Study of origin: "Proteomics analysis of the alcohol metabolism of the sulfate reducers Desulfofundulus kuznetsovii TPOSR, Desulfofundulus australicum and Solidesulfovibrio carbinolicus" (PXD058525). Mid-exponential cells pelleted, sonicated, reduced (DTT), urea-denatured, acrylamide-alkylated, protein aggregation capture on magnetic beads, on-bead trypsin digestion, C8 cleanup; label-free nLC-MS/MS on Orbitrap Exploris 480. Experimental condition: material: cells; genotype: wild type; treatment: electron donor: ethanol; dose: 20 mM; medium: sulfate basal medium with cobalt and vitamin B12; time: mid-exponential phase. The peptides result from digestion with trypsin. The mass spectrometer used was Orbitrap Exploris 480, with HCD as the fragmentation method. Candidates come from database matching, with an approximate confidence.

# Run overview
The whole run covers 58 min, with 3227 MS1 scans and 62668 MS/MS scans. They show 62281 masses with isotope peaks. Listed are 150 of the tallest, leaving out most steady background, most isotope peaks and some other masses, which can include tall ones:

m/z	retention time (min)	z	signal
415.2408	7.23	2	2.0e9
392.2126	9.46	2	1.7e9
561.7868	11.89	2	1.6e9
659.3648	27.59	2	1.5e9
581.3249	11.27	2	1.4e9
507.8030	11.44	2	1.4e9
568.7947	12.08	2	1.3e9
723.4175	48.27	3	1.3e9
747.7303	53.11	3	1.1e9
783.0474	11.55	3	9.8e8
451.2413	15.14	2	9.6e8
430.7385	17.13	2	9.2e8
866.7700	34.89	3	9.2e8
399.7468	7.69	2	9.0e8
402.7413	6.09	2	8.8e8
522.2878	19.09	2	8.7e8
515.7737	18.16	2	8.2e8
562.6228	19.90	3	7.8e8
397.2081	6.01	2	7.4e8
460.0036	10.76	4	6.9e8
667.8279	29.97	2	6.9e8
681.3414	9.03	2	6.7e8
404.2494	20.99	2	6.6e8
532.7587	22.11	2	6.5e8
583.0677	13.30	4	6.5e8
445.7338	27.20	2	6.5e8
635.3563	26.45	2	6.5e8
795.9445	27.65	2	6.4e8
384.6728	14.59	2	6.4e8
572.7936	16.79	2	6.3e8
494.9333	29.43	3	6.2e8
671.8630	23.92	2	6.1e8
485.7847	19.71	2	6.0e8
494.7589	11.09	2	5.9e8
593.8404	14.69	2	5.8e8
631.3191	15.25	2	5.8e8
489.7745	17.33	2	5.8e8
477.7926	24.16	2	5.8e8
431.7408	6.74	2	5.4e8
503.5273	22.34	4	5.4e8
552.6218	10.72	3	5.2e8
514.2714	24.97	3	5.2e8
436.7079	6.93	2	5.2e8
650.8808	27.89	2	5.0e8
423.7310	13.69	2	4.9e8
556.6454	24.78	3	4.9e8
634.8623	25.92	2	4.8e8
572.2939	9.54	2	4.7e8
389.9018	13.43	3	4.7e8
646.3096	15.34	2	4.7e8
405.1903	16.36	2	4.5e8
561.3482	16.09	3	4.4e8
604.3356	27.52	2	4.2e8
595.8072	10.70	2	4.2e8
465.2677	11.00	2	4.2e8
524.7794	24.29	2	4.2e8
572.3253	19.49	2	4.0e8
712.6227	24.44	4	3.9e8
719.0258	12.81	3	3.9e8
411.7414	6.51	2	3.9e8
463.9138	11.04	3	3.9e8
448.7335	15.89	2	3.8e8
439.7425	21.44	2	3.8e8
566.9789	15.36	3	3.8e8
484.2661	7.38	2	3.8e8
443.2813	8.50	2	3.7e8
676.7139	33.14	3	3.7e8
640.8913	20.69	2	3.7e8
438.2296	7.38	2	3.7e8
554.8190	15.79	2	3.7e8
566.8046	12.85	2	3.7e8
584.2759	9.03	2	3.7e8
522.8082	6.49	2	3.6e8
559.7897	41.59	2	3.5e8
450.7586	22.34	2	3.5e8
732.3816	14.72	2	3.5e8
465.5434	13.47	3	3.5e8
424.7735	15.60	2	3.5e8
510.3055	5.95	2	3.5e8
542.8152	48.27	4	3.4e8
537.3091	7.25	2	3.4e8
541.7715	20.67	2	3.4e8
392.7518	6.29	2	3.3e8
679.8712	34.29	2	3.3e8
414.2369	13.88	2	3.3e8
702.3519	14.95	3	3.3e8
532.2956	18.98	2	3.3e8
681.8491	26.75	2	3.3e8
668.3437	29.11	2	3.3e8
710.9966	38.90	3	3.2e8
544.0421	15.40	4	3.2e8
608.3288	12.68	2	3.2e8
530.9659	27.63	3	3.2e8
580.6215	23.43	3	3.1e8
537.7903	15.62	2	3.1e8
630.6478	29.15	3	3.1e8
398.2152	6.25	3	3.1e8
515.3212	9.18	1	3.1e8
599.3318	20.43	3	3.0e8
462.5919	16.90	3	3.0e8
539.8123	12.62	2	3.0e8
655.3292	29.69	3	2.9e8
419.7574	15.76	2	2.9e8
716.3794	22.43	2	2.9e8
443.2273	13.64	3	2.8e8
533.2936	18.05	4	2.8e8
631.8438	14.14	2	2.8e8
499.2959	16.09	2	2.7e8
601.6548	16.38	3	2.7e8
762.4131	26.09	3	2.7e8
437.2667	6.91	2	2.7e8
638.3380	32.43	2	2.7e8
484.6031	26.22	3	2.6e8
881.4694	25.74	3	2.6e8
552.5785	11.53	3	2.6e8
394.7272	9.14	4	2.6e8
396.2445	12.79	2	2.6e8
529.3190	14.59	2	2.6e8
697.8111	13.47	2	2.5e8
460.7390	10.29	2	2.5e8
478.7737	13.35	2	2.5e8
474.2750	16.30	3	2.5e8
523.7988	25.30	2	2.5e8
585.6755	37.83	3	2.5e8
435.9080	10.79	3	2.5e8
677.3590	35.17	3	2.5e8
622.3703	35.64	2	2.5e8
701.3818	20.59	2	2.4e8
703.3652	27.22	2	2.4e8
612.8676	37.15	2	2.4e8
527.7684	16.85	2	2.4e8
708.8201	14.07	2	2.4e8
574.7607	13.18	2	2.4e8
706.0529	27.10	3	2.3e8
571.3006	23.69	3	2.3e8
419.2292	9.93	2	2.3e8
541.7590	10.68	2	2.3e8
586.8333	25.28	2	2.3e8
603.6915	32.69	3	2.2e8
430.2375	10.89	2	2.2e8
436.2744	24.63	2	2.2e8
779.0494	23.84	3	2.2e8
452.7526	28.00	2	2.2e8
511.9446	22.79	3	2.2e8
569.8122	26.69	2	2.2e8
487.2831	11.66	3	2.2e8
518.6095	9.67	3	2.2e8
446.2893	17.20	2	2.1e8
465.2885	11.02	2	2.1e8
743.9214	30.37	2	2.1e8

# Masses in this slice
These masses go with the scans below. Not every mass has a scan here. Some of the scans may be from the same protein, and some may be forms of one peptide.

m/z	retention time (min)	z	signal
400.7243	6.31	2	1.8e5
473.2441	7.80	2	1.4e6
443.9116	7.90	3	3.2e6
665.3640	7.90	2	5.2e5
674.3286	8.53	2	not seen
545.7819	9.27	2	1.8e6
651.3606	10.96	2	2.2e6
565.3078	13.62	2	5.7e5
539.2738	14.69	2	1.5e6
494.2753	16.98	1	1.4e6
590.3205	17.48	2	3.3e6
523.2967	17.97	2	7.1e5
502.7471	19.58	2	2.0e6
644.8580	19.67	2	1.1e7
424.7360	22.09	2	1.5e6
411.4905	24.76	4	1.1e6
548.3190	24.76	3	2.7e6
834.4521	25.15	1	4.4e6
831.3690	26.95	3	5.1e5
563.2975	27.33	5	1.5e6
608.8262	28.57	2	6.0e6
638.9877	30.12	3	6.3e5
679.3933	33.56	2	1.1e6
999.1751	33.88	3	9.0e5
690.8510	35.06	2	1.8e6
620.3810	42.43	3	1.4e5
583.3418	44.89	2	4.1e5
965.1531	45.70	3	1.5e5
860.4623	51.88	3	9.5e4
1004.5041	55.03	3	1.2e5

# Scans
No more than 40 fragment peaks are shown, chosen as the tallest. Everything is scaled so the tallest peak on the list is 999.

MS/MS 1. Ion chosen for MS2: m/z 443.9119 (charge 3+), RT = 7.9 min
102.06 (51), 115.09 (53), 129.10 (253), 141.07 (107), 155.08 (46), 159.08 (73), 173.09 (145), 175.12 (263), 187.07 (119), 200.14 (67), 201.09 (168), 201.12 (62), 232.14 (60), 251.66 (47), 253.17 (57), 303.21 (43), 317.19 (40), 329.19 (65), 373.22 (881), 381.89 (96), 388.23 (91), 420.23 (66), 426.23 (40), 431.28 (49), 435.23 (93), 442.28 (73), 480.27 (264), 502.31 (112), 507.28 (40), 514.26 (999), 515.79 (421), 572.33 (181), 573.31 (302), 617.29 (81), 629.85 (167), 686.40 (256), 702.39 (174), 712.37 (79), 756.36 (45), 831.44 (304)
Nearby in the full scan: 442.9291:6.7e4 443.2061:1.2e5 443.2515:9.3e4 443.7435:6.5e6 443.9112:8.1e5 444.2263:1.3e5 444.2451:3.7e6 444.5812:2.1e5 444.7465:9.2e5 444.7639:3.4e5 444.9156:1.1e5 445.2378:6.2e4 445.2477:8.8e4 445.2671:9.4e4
Peaks accounted for: 102.06: immonium E, 159.08: a2, 173.09: internal-EA-28, 175.12: y1, 187.07: b2, 200.14: internal-AK, 201.09: internal-EA, 251.66: y4^2, 303.21: y2, 381.89: y10^3, 420.23: y11^3, 431.28: y3, 480.27: y8^2, 502.31: y4, 507.28: y9-17^2, 514.26: b10^2, 515.79: y9^2, 572.33: y10^2, 629.85: y11^2, 702.39: y6, 831.44: y7
Assignment: ADIAKEAEAQKR
Posterior probability: 99%
Other candidates: none close
From: Uncharacterized protein (C3Y92_03320, A0A4P6HIT0, Solidesulfovibrio carbinolicus)

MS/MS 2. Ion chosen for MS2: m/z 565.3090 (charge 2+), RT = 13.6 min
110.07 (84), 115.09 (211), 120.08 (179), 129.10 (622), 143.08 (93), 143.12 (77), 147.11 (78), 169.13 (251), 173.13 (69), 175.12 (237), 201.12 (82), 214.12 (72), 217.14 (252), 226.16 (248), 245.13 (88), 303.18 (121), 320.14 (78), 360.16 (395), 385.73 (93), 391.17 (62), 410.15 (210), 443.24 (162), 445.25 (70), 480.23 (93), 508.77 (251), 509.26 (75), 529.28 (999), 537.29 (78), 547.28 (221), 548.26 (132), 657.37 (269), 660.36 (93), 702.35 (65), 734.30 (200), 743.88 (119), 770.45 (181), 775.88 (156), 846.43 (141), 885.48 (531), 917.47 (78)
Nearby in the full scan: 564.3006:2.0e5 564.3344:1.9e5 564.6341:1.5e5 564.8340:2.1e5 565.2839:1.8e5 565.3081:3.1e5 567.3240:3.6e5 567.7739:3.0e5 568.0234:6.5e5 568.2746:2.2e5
Peaks accounted for: 175.12: y1, 217.14: a2, 226.16: internal-KP, 245.13: b2, 303.18: y2, 360.16: b3, 385.73: y6^2, 443.24: y7^2, 508.77: y8^2, 529.28: y4, 657.37: y5, 770.45: y6, 885.48: y7
Assignment: LMDLKPEQR
Posterior probability: 99%
Other candidates: none close
From: Secretion system protein E (C3Y92_02225, A0A4P6HJW8, Solidesulfovibrio carbinolicus)

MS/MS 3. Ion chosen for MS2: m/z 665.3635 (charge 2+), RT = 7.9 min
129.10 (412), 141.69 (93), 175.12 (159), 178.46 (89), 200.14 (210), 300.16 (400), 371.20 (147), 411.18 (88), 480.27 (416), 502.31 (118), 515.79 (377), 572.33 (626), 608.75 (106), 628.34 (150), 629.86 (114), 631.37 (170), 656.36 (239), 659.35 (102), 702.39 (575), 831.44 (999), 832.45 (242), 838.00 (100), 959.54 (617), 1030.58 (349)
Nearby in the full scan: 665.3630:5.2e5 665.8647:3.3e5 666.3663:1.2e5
The same neutral mass as scan 1, at another charge and at about the same time. Shared peaks include that scan's y1, y4, y6, y7, y8^2, y9^2, y10^2 and y11^2.
Peaks accounted for: 175.12: y1, 200.14: internal-AK, 300.16: b3, 371.20: b4, 480.27: y8^2, 502.31: y4, 515.79: y9^2, 572.33: y10^2, 628.34: b6, 629.86: y11^2, 631.37: y5, 656.36: precursor-18^2, 702.39: y6, 831.44: y7, 959.54: y8, 1030.58: y9
Assignment: ADIAKEAEAQKR
Posterior probability: 99%
Other candidates: none close
From: Uncharacterized protein (C3Y92_03320, A0A4P6HIT0, Solidesulfovibrio carbinolicus)

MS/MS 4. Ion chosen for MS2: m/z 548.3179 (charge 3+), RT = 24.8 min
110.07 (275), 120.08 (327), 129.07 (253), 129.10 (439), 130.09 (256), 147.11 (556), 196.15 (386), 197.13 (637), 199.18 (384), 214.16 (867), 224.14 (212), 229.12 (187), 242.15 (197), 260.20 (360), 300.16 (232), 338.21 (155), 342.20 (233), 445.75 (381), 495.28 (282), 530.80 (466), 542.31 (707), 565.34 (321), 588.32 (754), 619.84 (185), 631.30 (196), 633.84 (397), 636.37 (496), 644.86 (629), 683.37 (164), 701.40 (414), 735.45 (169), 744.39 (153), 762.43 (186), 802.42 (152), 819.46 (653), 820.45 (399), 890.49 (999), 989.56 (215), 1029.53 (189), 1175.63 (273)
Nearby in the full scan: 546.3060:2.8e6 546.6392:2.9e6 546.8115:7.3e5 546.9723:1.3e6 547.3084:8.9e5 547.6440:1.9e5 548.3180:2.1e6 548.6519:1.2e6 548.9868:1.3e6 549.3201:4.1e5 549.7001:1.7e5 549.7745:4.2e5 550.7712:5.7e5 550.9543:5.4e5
Peaks accounted for: 110.07: immonium H, 129.07: internal-AG, 129.10: y1-18, 130.09: y1-17, 147.11: y1, 214.16: a2, 224.14: b2-18, 229.12: internal-LD, 242.15: b2, 260.20: y2, 300.16: internal-LDA, 338.21: b3-17, 342.20: internal-LLD, 445.75: y8^2, 495.28: y9^2, 530.80: y10^2, 542.31: precursor-18^3, 565.34: b5-18, 588.32: y11^2, 633.84: b12-18^2, 636.37: b6-18, 644.86: y12^2, 683.37: b13-18^2, 701.40: y13^2, 735.45: b7-18, 762.43: y6, 802.42: y7-17, 819.46: y7, 890.49: y8, 989.56: y9, 1175.63: y11
Assignment: QILLDAVAGHEHVLK
Posterior probability: 99%
Other candidates: none close
From: Mechanosensitive ion channel protein (C3Y92_12630, A0A4P6HLZ3, Solidesulfovibrio carbinolicus)

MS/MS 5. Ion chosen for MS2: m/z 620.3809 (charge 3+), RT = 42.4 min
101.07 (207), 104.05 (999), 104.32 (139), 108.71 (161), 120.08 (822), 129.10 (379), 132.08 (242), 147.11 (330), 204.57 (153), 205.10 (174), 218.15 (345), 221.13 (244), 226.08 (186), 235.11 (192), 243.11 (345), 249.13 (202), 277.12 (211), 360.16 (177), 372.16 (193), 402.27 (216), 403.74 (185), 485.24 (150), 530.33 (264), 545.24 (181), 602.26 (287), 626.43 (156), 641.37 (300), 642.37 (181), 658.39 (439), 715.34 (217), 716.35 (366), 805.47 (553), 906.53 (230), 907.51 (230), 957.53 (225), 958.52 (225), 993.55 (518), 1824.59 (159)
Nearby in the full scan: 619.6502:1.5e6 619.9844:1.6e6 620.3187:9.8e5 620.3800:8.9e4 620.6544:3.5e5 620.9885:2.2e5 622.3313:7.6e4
Peaks accounted for: none
Assignment: unassigned

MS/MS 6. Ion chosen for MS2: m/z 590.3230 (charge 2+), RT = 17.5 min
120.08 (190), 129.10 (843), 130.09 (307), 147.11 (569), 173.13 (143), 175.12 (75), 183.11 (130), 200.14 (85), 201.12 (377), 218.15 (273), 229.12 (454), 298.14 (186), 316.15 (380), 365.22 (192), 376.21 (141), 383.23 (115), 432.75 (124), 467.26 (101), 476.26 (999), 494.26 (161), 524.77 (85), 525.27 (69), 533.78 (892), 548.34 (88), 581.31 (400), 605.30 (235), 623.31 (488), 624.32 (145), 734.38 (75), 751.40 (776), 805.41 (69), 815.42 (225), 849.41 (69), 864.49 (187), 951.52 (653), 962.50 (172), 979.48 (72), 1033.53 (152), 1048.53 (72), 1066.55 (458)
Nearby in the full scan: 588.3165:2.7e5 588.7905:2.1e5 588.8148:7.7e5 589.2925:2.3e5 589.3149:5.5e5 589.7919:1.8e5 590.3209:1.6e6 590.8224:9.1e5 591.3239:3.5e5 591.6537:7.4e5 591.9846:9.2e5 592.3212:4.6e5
Peaks accounted for: 120.08: immonium F, 129.10: y1-18, 130.09: y1-17, 147.11: y1, 200.14: y2-18, 201.12: a2, 218.15: y2, 229.12: b2, 298.14: b3-18, 316.15: b3, 365.22: y3, 376.21: y6^2, 432.75: y7^2, 467.26: y8-18^2, 476.26: y8^2, 494.26: y4, 524.77: y9-18^2, 525.27: y9-17^2, 533.78: y9^2, 581.31: precursor-18^2, 605.30: y5-18, 623.31: y5, 734.38: y6-17, 751.40: y6, 815.42: b7, 864.49: y7, 951.52: y8, 962.50: b8, 1033.53: b9, 1048.53: y9-18, 1066.55: y9
Assignment: LDSLKEEFAK
Posterior probability: 99%
Other candidates: none close
From: Mechanosensitive ion channel protein (C3Y92_12630, A0A4P6HLZ3, Solidesulfovibrio carbinolicus)

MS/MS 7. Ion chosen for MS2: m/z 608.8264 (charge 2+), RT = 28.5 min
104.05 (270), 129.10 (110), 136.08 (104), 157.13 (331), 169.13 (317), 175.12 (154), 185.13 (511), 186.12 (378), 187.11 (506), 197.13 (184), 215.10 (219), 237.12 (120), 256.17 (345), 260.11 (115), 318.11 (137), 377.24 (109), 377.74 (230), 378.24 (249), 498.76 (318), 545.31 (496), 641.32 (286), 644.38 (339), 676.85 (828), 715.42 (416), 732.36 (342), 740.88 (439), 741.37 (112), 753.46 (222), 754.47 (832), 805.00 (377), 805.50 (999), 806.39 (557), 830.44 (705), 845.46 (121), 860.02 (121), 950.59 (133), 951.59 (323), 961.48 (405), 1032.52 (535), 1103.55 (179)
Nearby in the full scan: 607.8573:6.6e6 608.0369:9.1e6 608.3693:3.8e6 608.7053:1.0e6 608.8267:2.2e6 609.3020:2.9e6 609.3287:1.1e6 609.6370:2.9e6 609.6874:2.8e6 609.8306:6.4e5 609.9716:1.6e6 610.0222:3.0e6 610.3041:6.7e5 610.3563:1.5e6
Peaks accounted for: 104.05: immonium M, 157.13: a2, 175.12: y1, 185.13: b2, 256.17: b3, 318.11: internal-AMD, 545.31: y5, 644.38: y6, 715.42: y7, 830.44: y8, 961.48: y9, 1032.52: y10, 1103.55: y11
Assignment: LAAMDAVAEAVR
Posterior probability: 99%
Other candidates: none close
From: Beta-N-acetylhexosaminidase (C3Y92_11825, A0A4P6HP63, Solidesulfovibrio carbinolicus)

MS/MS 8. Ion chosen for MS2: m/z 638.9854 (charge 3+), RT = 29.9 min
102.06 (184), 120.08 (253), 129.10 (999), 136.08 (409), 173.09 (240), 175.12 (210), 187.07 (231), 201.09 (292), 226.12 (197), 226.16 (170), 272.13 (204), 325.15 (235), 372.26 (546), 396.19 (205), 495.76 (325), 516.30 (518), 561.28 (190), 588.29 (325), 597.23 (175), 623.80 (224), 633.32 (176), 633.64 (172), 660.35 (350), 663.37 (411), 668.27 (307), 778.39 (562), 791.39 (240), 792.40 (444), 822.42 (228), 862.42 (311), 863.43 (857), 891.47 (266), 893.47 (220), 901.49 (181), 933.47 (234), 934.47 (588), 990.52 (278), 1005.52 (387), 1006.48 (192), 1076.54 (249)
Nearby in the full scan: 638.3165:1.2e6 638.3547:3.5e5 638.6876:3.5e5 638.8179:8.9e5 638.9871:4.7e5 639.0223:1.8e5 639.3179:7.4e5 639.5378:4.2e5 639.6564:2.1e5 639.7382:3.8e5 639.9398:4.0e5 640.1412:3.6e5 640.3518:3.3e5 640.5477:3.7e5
Peaks accounted for: 120.08: immonium F, 175.12: y1, 516.30: y4, 597.23: b6, 633.32: precursor-17^3, 663.37: y5, 668.27: b7, 778.39: y6, 891.47: y7
Assignment: SDHDAAALDKLDFPPFR
Posterior probability: 90%
Other candidates: none close
From: Beta-N-acetylhexosaminidase (C3Y92_11825, A0A4P6HP63, Solidesulfovibrio carbinolicus)

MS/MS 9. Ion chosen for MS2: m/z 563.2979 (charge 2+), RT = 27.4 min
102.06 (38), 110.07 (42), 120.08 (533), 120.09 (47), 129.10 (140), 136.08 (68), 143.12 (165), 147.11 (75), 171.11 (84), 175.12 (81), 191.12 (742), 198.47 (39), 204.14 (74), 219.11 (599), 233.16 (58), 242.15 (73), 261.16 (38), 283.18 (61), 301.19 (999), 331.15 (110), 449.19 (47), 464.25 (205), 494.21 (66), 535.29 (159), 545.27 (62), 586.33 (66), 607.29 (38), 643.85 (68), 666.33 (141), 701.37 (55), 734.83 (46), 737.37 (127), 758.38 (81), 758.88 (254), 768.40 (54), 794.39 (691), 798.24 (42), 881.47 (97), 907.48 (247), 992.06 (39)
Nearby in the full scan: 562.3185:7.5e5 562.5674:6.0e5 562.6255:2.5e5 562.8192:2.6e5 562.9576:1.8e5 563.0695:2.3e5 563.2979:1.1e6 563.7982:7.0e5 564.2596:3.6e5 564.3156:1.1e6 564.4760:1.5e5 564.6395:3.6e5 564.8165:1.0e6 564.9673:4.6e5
Peaks accounted for: 120.08: immonium F, 129.10: y1-18, 136.08: immonium Y, 143.12: internal-LG-28, 147.11: y1, 171.11: internal-LG, 191.12: a2, 204.14: y2, 219.11: b2, 233.16: internal-FL-28, 242.15: internal-LGA, 261.16: internal-FL, 283.18: y3-18, 301.19: y3, 331.15: internal-GAMA, 464.25: y4, 535.29: y5, 666.33: y6, 737.37: y7, 794.39: y8, 907.48: y9
Assignment: AFLGAMAYPGK
Posterior probability: 99%
Other candidates: none close
From: Uncharacterized protein (C3Y92_03320, A0A4P6HIT0, Solidesulfovibrio carbinolicus)

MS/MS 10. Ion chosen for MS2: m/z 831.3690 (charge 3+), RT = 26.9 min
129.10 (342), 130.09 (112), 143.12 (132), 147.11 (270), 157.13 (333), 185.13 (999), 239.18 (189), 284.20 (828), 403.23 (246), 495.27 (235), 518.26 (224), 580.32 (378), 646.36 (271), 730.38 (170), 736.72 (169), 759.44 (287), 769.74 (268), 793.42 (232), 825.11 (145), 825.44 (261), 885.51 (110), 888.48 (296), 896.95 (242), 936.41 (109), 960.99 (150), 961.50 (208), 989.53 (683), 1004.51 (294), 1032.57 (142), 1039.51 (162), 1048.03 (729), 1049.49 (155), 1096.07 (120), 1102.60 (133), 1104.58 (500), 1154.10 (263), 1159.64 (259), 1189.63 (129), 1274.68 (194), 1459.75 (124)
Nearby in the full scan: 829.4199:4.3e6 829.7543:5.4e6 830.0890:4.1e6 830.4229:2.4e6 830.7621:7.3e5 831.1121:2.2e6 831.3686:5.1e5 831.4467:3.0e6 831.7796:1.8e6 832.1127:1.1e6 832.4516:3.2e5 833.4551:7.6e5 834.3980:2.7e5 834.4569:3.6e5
Peaks accounted for: none
Assignment: unidentified
A peptide near this m/z would explain some peaks: IAVLSSKDAFGQDGLTELKDNAAK/3 at m/z 831.11, with 147.11: y1, 185.13: b2, 284.20: b3, 403.23: y4, 518.26: y5, 646.36: y6, 759.44: y7, 888.48: y8, 989.53: y9, 1032.57: b10

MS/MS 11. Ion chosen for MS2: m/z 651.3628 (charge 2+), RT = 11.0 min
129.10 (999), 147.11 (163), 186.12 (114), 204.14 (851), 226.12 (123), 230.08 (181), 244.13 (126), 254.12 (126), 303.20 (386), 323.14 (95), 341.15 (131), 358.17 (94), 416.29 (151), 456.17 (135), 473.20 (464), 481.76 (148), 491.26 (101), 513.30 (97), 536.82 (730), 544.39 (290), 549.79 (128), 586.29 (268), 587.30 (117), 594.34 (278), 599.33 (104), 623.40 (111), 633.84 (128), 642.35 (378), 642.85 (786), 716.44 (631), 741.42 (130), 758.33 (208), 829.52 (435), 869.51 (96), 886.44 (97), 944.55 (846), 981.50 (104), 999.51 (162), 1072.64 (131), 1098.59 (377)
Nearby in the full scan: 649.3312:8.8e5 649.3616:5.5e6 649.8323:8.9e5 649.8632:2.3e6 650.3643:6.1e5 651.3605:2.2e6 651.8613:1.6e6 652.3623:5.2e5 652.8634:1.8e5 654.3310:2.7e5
Peaks accounted for: 129.10: y1-18, 147.11: y1, 186.12: y2-18, 204.14: y2, 230.08: b2, 244.13: internal-DK, 303.20: y3, 341.15: b3-17, 358.17: b3, 416.29: y4, 456.17: b4-17, 473.20: b4, 491.26: b9-18^2, 536.82: y10^2, 544.39: y5, 549.79: b10^2, 586.29: b5, 594.34: y11^2, 642.35: precursor-18^2, 642.85: precursor-17^2, 716.44: y7, 758.33: b7, 829.52: y8, 886.44: b8, 944.55: y9, 981.50: b9-18, 999.51: b9, 1072.64: y10, 1098.59: b10
Assignment: NDKDIGDKLVGK
Posterior probability: 99%
Other candidates: none close
From: Uncharacterized protein (C3Y92_03320, A0A4P6HIT0, Solidesulfovibrio carbinolicus)

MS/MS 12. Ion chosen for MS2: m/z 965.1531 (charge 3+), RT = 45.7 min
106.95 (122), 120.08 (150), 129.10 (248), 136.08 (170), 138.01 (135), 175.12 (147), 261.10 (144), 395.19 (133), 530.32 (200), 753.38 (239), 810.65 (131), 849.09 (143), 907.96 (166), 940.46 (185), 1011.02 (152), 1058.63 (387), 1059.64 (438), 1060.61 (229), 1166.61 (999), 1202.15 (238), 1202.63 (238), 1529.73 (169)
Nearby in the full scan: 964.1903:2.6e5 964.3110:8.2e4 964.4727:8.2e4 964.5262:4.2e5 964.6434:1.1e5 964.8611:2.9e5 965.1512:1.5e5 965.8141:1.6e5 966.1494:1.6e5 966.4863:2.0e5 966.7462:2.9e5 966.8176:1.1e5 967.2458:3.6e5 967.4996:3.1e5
Peaks accounted for: none
Assignment: unknown

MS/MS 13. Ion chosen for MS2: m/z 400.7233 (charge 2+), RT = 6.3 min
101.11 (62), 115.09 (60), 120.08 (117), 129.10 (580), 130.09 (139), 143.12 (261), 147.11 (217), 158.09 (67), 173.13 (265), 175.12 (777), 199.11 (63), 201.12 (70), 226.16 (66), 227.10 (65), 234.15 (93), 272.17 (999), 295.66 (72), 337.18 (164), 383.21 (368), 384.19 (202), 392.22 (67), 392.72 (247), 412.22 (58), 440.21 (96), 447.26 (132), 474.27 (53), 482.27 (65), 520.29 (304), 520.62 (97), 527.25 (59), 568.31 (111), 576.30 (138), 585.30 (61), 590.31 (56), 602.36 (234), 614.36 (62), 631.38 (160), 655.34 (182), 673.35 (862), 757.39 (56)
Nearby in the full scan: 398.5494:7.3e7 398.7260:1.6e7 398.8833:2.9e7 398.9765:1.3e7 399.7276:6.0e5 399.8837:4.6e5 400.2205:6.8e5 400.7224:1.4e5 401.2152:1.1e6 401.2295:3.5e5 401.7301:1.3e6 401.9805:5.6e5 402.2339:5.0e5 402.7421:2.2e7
Peaks accounted for: none
Assignment: not identified

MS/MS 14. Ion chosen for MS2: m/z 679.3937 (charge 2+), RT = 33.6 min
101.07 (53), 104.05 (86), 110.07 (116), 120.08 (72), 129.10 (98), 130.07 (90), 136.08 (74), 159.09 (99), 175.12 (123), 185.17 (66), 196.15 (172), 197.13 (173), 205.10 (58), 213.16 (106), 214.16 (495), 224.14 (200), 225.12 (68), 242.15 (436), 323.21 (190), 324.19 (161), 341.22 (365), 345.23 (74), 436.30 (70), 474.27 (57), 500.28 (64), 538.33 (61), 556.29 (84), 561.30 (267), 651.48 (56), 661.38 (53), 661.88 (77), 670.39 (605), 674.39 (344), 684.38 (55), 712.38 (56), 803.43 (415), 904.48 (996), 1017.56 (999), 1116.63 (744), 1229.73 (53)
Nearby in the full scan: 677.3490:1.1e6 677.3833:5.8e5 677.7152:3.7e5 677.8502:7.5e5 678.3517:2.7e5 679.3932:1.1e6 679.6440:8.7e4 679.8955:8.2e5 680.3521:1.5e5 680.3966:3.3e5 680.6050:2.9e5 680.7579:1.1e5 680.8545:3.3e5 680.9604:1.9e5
Peaks accounted for: 101.07: a1, 175.12: y1, 185.17: internal-LV-28, 213.16: internal-LV, 214.16: a2, 224.14: b2-18, 225.12: b2-17, 242.15: b2, 323.21: b3-18, 324.19: b3-17, 341.22: b3, 345.23: y3, 436.30: b4-18, 474.27: y4, 500.28: y9-18^2, 538.33: b5-17, 561.30: y5, 670.39: precursor-18^2, 674.39: y6, 803.43: y7, 904.48: y8, 1017.56: y9, 1116.63: y10, 1229.73: y11
Assignment: QLVLTELSEAVR
Posterior probability: 99%
Other candidates: none close
From: CCHC-type domain-containing protein (C3Y92_06850, A0A4P6HP99, Solidesulfovibrio carbinolicus)

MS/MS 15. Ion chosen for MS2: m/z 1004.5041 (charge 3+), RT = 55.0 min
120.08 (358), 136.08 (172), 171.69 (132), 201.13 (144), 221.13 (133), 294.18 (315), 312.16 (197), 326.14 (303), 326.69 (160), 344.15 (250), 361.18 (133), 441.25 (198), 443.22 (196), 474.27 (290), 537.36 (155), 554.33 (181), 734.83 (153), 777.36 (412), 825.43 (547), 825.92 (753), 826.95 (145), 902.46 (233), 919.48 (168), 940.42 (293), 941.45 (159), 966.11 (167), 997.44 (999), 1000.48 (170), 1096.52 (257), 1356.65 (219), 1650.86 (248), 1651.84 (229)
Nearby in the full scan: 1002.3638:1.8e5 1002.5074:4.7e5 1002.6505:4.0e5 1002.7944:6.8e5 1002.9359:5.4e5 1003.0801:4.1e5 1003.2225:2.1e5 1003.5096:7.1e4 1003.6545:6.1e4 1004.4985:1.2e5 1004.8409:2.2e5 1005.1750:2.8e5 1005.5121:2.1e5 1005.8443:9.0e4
Peaks accounted for: 120.08: immonium F, 136.08: immonium Y, 201.13: a2, 294.18: internal-PPV, 312.16: internal-DVP, 326.14: b3-18, 344.15: b3, 361.18: y3, 441.25: internal-PPVF, 443.22: b4, 474.27: y4, 554.33: internal-PPVFL, 777.36: y7, 825.43: y15^2, 825.92: y15^2+i, 940.42: y8, 997.44: y9, 1096.52: y10
Assignment: EVDVPVDFVGFSAPPVFLVGYGMDIGER
Posterior probability: 90%
Other candidates: none close
From: Hypoxanthine phosphoribosyltransferase (hpt, A0A4P6HKS9, Solidesulfovibrio carbinolicus)

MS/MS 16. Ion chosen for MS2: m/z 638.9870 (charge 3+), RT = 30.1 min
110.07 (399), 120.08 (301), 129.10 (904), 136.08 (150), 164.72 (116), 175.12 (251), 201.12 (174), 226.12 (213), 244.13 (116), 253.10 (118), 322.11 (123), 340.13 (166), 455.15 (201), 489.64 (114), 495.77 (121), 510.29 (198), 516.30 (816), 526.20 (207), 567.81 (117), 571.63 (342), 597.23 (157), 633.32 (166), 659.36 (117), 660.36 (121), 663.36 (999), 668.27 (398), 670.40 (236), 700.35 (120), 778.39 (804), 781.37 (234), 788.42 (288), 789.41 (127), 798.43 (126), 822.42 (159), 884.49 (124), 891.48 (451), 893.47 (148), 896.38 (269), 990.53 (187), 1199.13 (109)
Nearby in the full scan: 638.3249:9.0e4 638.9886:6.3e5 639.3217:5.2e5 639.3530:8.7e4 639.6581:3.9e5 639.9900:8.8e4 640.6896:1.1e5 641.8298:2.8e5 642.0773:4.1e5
The same precursor as scan 8 and at about the same time. Recurring here: that scan's b6, b7, y1, y4, y5, y6 and y7.
Peaks accounted for: 110.07: immonium H, 120.08: immonium F, 175.12: y1, 244.13: internal-DK, 253.10: internal-DH, 322.11: b3-18, 340.13: b3, 455.15: b4, 510.29: y8^2, 516.30: y4, 526.20: b5, 567.81: y9^2, 571.63: y15^3, 597.23: b6, 663.36: y5, 668.27: b7, 778.39: y6, 781.37: b8, 788.42: y14^2, 891.48: y7, 896.38: b9
Assignment: SDHDAAALDKLDFPPFR
Posterior probability: 99%
Other candidates: none close
From: Beta-N-acetylhexosaminidase (C3Y92_11825, A0A4P6HP63, Solidesulfovibrio carbinolicus)

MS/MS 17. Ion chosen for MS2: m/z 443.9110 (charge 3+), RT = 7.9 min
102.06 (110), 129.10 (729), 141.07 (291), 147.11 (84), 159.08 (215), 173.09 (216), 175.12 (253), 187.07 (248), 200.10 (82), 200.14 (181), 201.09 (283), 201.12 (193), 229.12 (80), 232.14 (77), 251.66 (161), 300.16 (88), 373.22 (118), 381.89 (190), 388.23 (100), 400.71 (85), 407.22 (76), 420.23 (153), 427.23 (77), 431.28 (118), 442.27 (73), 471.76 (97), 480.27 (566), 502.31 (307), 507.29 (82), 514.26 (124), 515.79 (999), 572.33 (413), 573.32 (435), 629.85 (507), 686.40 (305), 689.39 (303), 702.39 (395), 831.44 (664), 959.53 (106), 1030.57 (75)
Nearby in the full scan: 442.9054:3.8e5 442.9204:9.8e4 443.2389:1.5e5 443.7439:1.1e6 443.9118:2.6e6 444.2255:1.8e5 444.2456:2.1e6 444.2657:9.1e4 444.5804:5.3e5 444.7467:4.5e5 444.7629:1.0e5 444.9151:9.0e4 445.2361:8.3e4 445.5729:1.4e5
Same neutral mass as scan 3, at another charge and at about the same time. Recurring here: scan 3's y6, y7, y8, y8^2, y9, y9^2, y10^2 and y11^2.
Peaks accounted for: 102.06: immonium E, 159.08: a2, 173.09: internal-EA-28, 175.12: y1, 187.07: b2, 200.10: internal-AQ, 200.14: internal-AK, 201.09: internal-EA, 201.12: internal-DI-28, 229.12: internal-DI, 251.66: y4^2, 300.16: b3, 381.89: y10^3, 407.22: y7-18^2, 420.23: y11^3, 431.28: y3, 442.27: internal-IAKE, 471.76: y8-17^2, 480.27: y8^2, 502.31: y4, 514.26: b10^2, 515.79: y9^2, 572.33: y10^2, 629.85: y11^2, 702.39: y6, 831.44: y7, 959.53: y8, 1030.57: y9
Assignment: ADIAKEAEAQKR
Posterior probability: 99%
Other candidates: none close
From: Uncharacterized protein (C3Y92_03320, A0A4P6HIT0, Solidesulfovibrio carbinolicus)

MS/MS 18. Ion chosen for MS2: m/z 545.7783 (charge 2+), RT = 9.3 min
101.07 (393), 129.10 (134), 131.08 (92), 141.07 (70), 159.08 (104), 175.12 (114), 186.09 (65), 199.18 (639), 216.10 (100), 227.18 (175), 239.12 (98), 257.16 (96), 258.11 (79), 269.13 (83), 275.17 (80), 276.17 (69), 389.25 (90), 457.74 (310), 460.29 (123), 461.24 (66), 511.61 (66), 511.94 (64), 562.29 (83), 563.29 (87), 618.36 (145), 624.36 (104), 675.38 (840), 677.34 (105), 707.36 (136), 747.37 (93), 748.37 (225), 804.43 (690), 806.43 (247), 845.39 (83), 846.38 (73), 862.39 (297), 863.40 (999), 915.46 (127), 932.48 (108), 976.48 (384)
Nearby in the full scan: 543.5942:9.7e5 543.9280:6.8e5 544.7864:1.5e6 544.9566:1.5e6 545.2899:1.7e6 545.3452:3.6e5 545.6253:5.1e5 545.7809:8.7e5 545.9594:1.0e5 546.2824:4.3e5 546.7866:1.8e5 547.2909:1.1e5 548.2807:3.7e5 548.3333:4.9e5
Peaks accounted for: 101.07: immonium Q, 131.08: a2, 141.07: b2-18, 159.08: b2, 175.12: y1, 216.10: internal-GAS, 258.11: internal-EGA, 269.13: b3-18, 276.17: y2, 389.25: y3, 457.74: y9-18^2, 460.29: y4, 618.36: y6, 675.38: y7, 804.43: y8, 915.46: y9-17, 932.48: y9
Assignment: ASQEGASALTR
Posterior probability: 90%
Other candidates: none close
From: Mechanosensitive ion channel protein (C3Y92_12630, A0A4P6HLZ3, Solidesulfovibrio carbinolicus)
Probable second peptide in the scan: ILDANTGEQK/2 at m/z 544.79, with 227.18: b2, 275.17: y2, 461.24: y4, 562.29: y5, 747.37: y7, 862.39: y8

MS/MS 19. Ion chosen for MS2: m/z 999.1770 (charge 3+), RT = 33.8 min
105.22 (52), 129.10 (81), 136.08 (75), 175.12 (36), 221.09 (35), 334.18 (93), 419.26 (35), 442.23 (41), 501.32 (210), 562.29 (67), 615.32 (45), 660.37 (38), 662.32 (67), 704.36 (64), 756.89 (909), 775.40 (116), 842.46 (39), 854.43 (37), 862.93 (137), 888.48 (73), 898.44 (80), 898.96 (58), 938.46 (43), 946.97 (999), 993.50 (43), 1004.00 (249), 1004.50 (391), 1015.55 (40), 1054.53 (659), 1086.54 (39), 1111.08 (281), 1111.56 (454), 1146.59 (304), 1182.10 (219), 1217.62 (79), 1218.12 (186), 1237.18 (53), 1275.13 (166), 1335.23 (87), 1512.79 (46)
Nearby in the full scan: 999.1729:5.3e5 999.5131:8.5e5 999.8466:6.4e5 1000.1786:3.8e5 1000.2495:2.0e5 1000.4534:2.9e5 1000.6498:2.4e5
Peaks accounted for: 136.08: immonium Y, 175.12: y1, 221.09: b2, 334.18: b3, 501.32: y5, 562.29: b5, 615.32: b6-18, 704.36: b7, 756.89: y15^2, 775.40: b8, 862.93: y17^2, 888.48: b9, 898.44: y18^2, 938.46: y19-17^2, 946.97: y19^2, 993.50: precursor-17^3, 1004.00: y20^2, 1004.50: y20^2+i, 1054.53: y21^2, 1086.54: b11-17, 1111.08: y22^2, 1146.59: y23^2, 1182.10: y24^2, 1217.62: y25^2, 1218.12: y25^2+i, 1275.13: y26^2, 1512.79: y15
Assignment: YGLLDAAALTNPAPDPASMAGRPEDAALAR
Posterior probability: 99%
Other candidates: none close
From: Beta-N-acetylhexosaminidase (C3Y92_11825, A0A4P6HP63, Solidesulfovibrio carbinolicus)

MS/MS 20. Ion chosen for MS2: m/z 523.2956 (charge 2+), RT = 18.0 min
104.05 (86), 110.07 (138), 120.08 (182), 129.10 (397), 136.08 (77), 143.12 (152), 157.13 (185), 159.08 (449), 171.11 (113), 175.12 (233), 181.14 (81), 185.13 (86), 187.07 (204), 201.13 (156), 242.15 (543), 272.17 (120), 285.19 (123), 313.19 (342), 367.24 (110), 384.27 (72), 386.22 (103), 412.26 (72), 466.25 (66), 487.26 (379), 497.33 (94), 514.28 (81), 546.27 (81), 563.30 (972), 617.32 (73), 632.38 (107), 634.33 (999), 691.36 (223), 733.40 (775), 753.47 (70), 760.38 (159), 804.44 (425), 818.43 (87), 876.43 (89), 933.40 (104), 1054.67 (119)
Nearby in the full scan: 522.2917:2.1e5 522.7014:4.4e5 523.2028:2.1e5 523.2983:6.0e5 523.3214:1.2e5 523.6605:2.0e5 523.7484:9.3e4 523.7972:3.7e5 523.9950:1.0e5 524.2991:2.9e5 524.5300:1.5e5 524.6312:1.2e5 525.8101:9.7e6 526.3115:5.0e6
Peaks accounted for: 136.08: immonium Y, 143.12: internal-GL-28, 157.13: internal-LA-28, 171.11: internal-GL, 175.12: y1, 185.13: internal-LA, 242.15: b3, 285.19: a4, 313.19: b4, 412.26: b5, 466.25: y4, 514.28: precursor-18^2, 546.27: y5-17, 563.30: y5, 634.33: y6, 733.40: y7, 804.44: y8
Assignment: AGLAVAPGYAR
Posterior probability: 99%
Other candidates: none close
From: Tetratricopeptide repeat protein (C3Y92_02585, A0A4P6HGI8, Solidesulfovibrio carbinolicus)

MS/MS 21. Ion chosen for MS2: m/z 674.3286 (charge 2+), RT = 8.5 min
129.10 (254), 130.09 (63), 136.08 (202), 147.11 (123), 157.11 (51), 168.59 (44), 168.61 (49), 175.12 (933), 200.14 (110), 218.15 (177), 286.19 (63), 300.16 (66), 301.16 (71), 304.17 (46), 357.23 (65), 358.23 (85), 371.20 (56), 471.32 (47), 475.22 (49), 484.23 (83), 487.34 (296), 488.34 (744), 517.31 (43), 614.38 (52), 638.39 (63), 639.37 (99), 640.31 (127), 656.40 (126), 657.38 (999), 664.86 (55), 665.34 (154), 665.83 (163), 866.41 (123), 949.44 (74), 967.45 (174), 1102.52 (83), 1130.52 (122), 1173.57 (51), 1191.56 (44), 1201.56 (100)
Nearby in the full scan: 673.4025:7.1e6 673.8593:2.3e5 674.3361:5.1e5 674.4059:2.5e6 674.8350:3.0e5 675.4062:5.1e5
Peaks accounted for: 129.10: y1-18, 130.09: y1-17, 136.08: immonium Y, 147.11: y1, 200.14: y2-18, 218.15: y2, 475.22: b9-18^2, 484.23: b9^2, 640.31: b6, 665.34: precursor-18^2, 665.83: precursor-17^2, 866.41: b8, 949.44: b9-18, 967.45: b9, 1102.52: a10, 1130.52: b10, 1173.57: a11, 1191.56: y11, 1201.56: b11
Assignment: RPGAEEPETYAK
Posterior probability: 90%
Other candidates: none close
From: Rad50/SbcC-type AAA domain-containing protein (C3Y92_04000, A0A4P6HIR9, Solidesulfovibrio carbinolicus)

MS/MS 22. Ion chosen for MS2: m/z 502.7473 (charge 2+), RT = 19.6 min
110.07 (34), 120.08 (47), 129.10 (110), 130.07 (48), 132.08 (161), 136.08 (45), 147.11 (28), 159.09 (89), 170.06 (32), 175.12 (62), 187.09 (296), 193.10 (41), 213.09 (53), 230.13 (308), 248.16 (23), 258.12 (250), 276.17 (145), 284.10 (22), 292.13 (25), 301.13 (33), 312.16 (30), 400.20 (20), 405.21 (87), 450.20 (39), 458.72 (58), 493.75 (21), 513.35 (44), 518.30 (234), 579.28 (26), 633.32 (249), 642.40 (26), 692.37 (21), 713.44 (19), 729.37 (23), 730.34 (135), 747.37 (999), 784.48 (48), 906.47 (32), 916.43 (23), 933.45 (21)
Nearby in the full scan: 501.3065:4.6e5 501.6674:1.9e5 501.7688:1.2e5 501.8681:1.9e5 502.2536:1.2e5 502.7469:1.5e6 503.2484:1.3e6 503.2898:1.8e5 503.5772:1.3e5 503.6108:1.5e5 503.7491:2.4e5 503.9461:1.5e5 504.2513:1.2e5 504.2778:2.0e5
Peaks accounted for: 159.09: immonium W, 175.12: y1, 230.13: a2, 258.12: b2, 276.17: y2, 301.13: internal-WN, 405.21: y3, 458.72: y7-17^2, 518.30: y4, 633.32: y5, 730.34: y6-17, 747.37: y6, 916.43: y7-17, 933.45: y7
Assignment: AWNDLETR
Posterior probability: 99%
Other candidates: none close
From: Mechanosensitive ion channel protein (C3Y92_12630, A0A4P6HLZ3, Solidesulfovibrio carbinolicus)

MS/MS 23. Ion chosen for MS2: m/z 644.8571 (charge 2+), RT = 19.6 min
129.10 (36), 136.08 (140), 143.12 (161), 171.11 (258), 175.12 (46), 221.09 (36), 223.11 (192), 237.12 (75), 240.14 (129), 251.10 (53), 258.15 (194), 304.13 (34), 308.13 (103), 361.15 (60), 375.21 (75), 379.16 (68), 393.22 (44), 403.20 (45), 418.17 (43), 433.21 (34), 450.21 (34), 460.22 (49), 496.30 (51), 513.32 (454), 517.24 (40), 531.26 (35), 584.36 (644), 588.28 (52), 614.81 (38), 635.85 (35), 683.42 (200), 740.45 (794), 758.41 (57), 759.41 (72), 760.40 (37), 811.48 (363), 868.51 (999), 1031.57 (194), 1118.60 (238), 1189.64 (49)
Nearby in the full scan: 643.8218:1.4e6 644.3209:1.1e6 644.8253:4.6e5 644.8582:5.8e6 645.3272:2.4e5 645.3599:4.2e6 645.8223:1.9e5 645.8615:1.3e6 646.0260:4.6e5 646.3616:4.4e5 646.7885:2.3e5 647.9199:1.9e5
Peaks accounted for: 136.08: immonium Y, 143.12: a2, 171.11: b2, 175.12: y1, 221.09: internal-YG, 223.11: internal-SY-28, 240.14: b3-18, 251.10: internal-SY, 258.15: b3, 308.13: internal-SYG, 379.16: internal-ASYG, 403.20: b4-18, 460.22: b5-18, 496.30: y5-17, 513.32: y5, 531.26: b6-18, 584.36: y6, 588.28: b7-18, 635.85: precursor-18^2, 683.42: y7, 740.45: y8, 811.48: y9, 868.51: y10, 1031.57: y11, 1118.60: y12, 1189.64: y13
Assignment: VASYGAGVAPGALR
Posterior probability: 99%
Other candidates: none close
From: Hypoxanthine phosphoribosyltransferase (hpt, A0A4P6HKS9, Solidesulfovibrio carbinolicus)

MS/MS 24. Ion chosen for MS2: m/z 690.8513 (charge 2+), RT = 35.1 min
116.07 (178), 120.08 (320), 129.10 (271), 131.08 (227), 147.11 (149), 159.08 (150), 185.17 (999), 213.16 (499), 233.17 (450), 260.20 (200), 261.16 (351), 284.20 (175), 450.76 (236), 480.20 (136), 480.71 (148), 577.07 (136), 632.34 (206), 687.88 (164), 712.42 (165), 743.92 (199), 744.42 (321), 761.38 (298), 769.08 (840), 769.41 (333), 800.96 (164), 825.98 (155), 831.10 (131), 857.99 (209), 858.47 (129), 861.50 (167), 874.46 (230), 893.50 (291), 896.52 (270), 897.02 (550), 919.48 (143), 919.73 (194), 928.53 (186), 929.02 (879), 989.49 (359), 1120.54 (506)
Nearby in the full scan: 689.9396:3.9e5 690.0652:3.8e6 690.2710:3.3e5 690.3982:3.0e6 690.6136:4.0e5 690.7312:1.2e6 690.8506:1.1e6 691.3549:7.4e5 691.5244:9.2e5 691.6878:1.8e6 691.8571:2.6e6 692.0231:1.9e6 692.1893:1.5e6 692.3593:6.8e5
Peaks accounted for: 120.08: immonium F, 233.17: a2, 261.16: b2, 632.34: y6, 761.38: y7, 874.46: y8, 989.49: y9, 1120.54: y10
Assignment: FLMDLETDIAGR
Posterior probability: 90%
Other candidates: none close
From: Hypoxanthine phosphoribosyltransferase (hpt, A0A4P6HKS9, Solidesulfovibrio carbinolicus)

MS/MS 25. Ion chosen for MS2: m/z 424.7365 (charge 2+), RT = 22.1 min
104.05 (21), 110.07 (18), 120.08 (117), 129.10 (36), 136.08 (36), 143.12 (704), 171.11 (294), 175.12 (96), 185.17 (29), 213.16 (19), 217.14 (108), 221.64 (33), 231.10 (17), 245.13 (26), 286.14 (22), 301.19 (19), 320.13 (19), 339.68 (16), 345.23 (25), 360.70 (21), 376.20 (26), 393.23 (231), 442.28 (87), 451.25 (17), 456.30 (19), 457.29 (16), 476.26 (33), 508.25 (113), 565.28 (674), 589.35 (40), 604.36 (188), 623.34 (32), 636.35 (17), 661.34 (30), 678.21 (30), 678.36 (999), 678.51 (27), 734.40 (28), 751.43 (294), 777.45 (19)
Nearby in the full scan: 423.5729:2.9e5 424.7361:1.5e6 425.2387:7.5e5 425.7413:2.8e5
Peaks accounted for: 120.08: immonium F, 143.12: a2, 171.11: b2, 175.12: y1, 185.17: internal-VL-28, 213.16: internal-VL, 286.14: internal-LGD, 320.13: internal-GDF, 339.68: y6^2, 376.20: y3-17, 393.23: y3, 508.25: y4, 565.28: y5, 661.34: y6-17, 678.36: y6
Assignment: AVLGDFAR
Posterior probability: 99%
Other candidates: none close
From: Mechanosensitive ion channel protein (C3Y92_12630, A0A4P6HLZ3, Solidesulfovibrio carbinolicus)

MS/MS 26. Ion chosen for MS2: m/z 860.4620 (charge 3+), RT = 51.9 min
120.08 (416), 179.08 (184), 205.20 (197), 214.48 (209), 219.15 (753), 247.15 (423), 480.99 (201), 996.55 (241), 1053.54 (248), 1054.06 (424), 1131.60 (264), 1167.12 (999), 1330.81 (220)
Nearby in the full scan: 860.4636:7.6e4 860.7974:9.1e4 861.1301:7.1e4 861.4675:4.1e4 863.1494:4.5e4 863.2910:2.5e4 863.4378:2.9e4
Peaks accounted for: 120.08: immonium F, 219.15: a2, 247.15: b2, 1053.54: y19^2, 1131.60: y21^2, 1167.12: y22^2
Assignment: FVAGVDVFEGEVKKAIEAELAAMR
Posterior probability: 60%
Other candidates: none close
From: CCHC-type domain-containing protein (C3Y92_06850, A0A4P6HP99, Solidesulfovibrio carbinolicus), if the peptide is right

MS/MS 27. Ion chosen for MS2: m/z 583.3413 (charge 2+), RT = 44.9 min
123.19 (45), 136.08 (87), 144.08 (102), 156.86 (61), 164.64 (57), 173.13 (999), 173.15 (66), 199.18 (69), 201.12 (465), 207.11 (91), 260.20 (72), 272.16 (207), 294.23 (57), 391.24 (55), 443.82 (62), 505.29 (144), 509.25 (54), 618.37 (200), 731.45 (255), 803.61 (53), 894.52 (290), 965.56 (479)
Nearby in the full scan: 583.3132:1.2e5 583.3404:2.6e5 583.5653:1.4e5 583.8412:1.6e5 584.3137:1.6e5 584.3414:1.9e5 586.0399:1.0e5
Peaks accounted for: 136.08: immonium Y, 173.13: a2, 201.12: b2, 260.20: y2, 272.16: b3, 391.24: y3, 505.29: y4, 618.37: y5, 731.45: y6, 894.52: y7, 965.56: y8
Assignment: SLAYLLNMLK
Posterior probability: 99%
Other candidates: none close
From: Hypoxanthine phosphoribosyltransferase (hpt, A0A4P6HKS9, Solidesulfovibrio carbinolicus)

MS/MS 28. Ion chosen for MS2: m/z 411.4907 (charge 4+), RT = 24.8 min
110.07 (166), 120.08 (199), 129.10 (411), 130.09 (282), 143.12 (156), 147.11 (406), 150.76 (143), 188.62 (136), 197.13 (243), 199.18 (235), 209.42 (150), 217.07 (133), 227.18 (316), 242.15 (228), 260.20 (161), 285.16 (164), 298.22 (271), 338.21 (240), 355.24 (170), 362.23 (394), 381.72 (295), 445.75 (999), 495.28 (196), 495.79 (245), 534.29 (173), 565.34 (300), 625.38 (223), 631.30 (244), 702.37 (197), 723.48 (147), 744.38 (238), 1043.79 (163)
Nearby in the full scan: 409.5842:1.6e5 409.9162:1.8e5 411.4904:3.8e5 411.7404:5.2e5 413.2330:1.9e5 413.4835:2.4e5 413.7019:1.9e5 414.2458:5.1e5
Same neutral mass as scan 4, in a different charge state and at about the same time. Recurring here: that scan's b2, y1, y2, y8^2 and y9^2.
Peaks accounted for: 110.07: immonium H, 129.10: y1-18, 130.09: y1-17, 147.11: y1, 199.18: internal-IL-28, 227.18: internal-IL, 242.15: b2, 260.20: y2, 338.21: b3-17, 355.24: b3, 381.72: y6^2, 445.75: y8^2, 495.28: y9^2, 565.34: b5-18, 625.38: y5
Assignment: QILLDAVAGHEHVLK
Posterior probability: 99%
Other candidates: none close
From: Mechanosensitive ion channel protein (C3Y92_12630, A0A4P6HLZ3, Solidesulfovibrio carbinolicus)

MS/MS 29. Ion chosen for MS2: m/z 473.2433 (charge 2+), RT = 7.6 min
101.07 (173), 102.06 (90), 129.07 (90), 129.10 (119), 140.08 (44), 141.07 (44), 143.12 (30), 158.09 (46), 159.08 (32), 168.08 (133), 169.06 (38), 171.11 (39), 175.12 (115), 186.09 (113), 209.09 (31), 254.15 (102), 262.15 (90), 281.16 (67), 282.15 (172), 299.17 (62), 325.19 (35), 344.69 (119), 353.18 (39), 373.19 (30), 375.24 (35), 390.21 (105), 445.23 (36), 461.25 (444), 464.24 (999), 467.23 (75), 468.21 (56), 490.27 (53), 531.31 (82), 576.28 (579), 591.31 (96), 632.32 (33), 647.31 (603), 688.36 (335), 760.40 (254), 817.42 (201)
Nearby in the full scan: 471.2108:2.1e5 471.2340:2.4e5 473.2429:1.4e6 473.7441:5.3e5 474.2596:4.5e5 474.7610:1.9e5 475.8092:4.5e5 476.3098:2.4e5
Peaks accounted for: 101.07: a1, 143.12: internal-GL-28, 158.09: a2, 168.08: b2-18, 169.06: b2-17, 171.11: internal-GL, 175.12: y1, 186.09: b2, 262.15: y2, 281.16: b3-18, 282.15: b3-17, 299.17: b3, 353.18: b4-17, 373.19: y3-17, 390.21: y3, 461.25: y4, 464.24: precursor-18^2, 467.23: b5-18, 468.21: b5-17, 576.28: y5, 647.31: y6, 760.40: y7, 817.42: y8
Assignment: QGLADAQSR
Posterior probability: 99%
Other candidates: none close
From: Tetratricopeptide repeat protein (C3Y92_02585, A0A4P6HGI8, Solidesulfovibrio carbinolicus)
Probable second peptide in the scan: GAEPTDTVR/2 at m/z 473.24, with 129.07: b2, 375.24: y3, 490.27: y4, 591.31: y5, 688.36: y6

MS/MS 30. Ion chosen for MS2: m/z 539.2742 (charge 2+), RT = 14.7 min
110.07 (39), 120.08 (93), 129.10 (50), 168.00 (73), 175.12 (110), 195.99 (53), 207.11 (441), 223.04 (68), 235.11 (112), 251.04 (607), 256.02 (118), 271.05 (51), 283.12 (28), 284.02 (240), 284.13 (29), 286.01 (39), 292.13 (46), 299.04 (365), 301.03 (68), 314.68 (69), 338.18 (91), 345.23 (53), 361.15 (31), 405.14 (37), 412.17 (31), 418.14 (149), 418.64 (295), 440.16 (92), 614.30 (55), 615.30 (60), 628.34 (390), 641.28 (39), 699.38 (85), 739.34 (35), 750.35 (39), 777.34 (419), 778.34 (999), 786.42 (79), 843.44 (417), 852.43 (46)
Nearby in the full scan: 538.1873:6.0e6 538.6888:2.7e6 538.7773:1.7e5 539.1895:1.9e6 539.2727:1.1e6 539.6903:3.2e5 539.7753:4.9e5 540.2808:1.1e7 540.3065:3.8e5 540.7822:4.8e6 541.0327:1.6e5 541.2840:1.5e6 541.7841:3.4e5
Peaks accounted for: 120.08: immonium F, 175.12: y1, 207.11: a2, 235.11: b2, 284.13: internal-PAD, 292.13: b3, 314.68: y6^2, 345.23: y3, 361.15: b4-18, 628.34: y6, 699.38: y7, 786.42: y8, 843.44: y9
Assignment: SFGSAPADVAR
Posterior probability: 99%
Other candidates: none close
From: Beta-N-acetylhexosaminidase (C3Y92_11825, A0A4P6HP63, Solidesulfovibrio carbinolicus)

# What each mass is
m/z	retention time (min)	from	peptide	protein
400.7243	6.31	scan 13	no label	-
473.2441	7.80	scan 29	QGLADAQSR	Tetratricopeptide repeat protein (A0A4P6HGI8)
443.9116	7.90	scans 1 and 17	ADIAKEAEAQKR	Uncharacterized protein (A0A4P6HIT0)
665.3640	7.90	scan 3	ADIAKEAEAQKR	Uncharacterized protein (A0A4P6HIT0)
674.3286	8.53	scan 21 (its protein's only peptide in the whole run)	RPGAEEPETYAK	Rad50/SbcC-type AAA domain-containing protein (A0A4P6HIR9) (rests on one peptide)
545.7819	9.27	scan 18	ASQEGASALTR	Mechanosensitive ion channel protein (A0A4P6HLZ3)
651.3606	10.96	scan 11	NDKDIGDKLVGK	Uncharacterized protein (A0A4P6HIT0)
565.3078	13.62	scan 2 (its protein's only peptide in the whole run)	LMDLKPEQR	Secretion system protein E (A0A4P6HJW8) (rests on one peptide)
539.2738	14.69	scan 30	SFGSAPADVAR	Beta-N-acetylhexosaminidase (A0A4P6HP63)
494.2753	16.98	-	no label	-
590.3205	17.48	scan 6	LDSLKEEFAK	Mechanosensitive ion channel protein (A0A4P6HLZ3)
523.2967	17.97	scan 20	AGLAVAPGYAR	Tetratricopeptide repeat protein (A0A4P6HGI8)
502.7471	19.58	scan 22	AWNDLETR	Mechanosensitive ion channel protein (A0A4P6HLZ3)
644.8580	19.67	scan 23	VASYGAGVAPGALR	hpt
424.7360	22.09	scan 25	AVLGDFAR	Mechanosensitive ion channel protein (A0A4P6HLZ3)
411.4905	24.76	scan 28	QILLDAVAGHEHVLK	Mechanosensitive ion channel protein (A0A4P6HLZ3)
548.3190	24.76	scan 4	QILLDAVAGHEHVLK	Mechanosensitive ion channel protein (A0A4P6HLZ3)
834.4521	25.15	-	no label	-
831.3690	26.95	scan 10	no label	-
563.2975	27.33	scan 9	AFLGAMAYPGK	Uncharacterized protein (A0A4P6HIT0)
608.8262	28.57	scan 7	LAAMDAVAEAVR	Beta-N-acetylhexosaminidase (A0A4P6HP63)
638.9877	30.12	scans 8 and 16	SDHDAAALDKLDFPPFR	Beta-N-acetylhexosaminidase (A0A4P6HP63)
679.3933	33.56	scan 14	QLVLTELSEAVR	CCHC-type domain-containing protein (A0A4P6HP99)
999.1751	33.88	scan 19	YGLLDAAALTNPAPDPASMAGRPEDAALAR	Beta-N-acetylhexosaminidase (A0A4P6HP63)
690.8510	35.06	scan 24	FLMDLETDIAGR	hpt
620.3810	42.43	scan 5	no label	-
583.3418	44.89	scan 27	SLAYLLNMLK	hpt
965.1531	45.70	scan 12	no label	-
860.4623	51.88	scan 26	FVAGVDVFEGEVKKAIEAELAAMR (uncertain)	CCHC-type domain-containing protein (A0A4P6HP99), if the peptide is right
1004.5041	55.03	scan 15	EVDVPVDFVGFSAPPVFLVGYGMDIGER	hpt

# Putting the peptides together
- Scans 1, 3, 9, 11 and 17: 3 peptides of Uncharacterized protein (C3Y92_03320, A0A4P6HIT0, Solidesulfovibrio carbinolicus). These scans cover residues 32-43, 128-138 and 241-252 of its 345 residues.
- Scans 4, 6, 18, 22, 25 and 28: 5 peptides of Mechanosensitive ion channel protein (C3Y92_12630, A0A4P6HLZ3, Solidesulfovibrio carbinolicus). These scans cover residues 197-204, 230-239, 319-326, 556-566 and 793-807 of its 885 residues.
- Scans 7, 8, 16, 19 and 30: 4 peptides of Beta-N-acetylhexosaminidase (C3Y92_11825, A0A4P6HP63, Solidesulfovibrio carbinolicus). These scans cover residues 182-192, 230-246, 340-351 and 374-403 of its 567 residues.
- Scans 15, 23, 24 and 27: 4 peptides of Hypoxanthine phosphoribosyltransferase (hpt, A0A4P6HKS9, Solidesulfovibrio carbinolicus). These scans cover residues 65-90, 104-113 and 133-160 of its 173 residues.
- Scans 20 and 29: 2 peptides of Tetratricopeptide repeat protein (C3Y92_02585, A0A4P6HGI8, Solidesulfovibrio carbinolicus). These scans cover residues 95-105 and 176-184 of its 213 residues.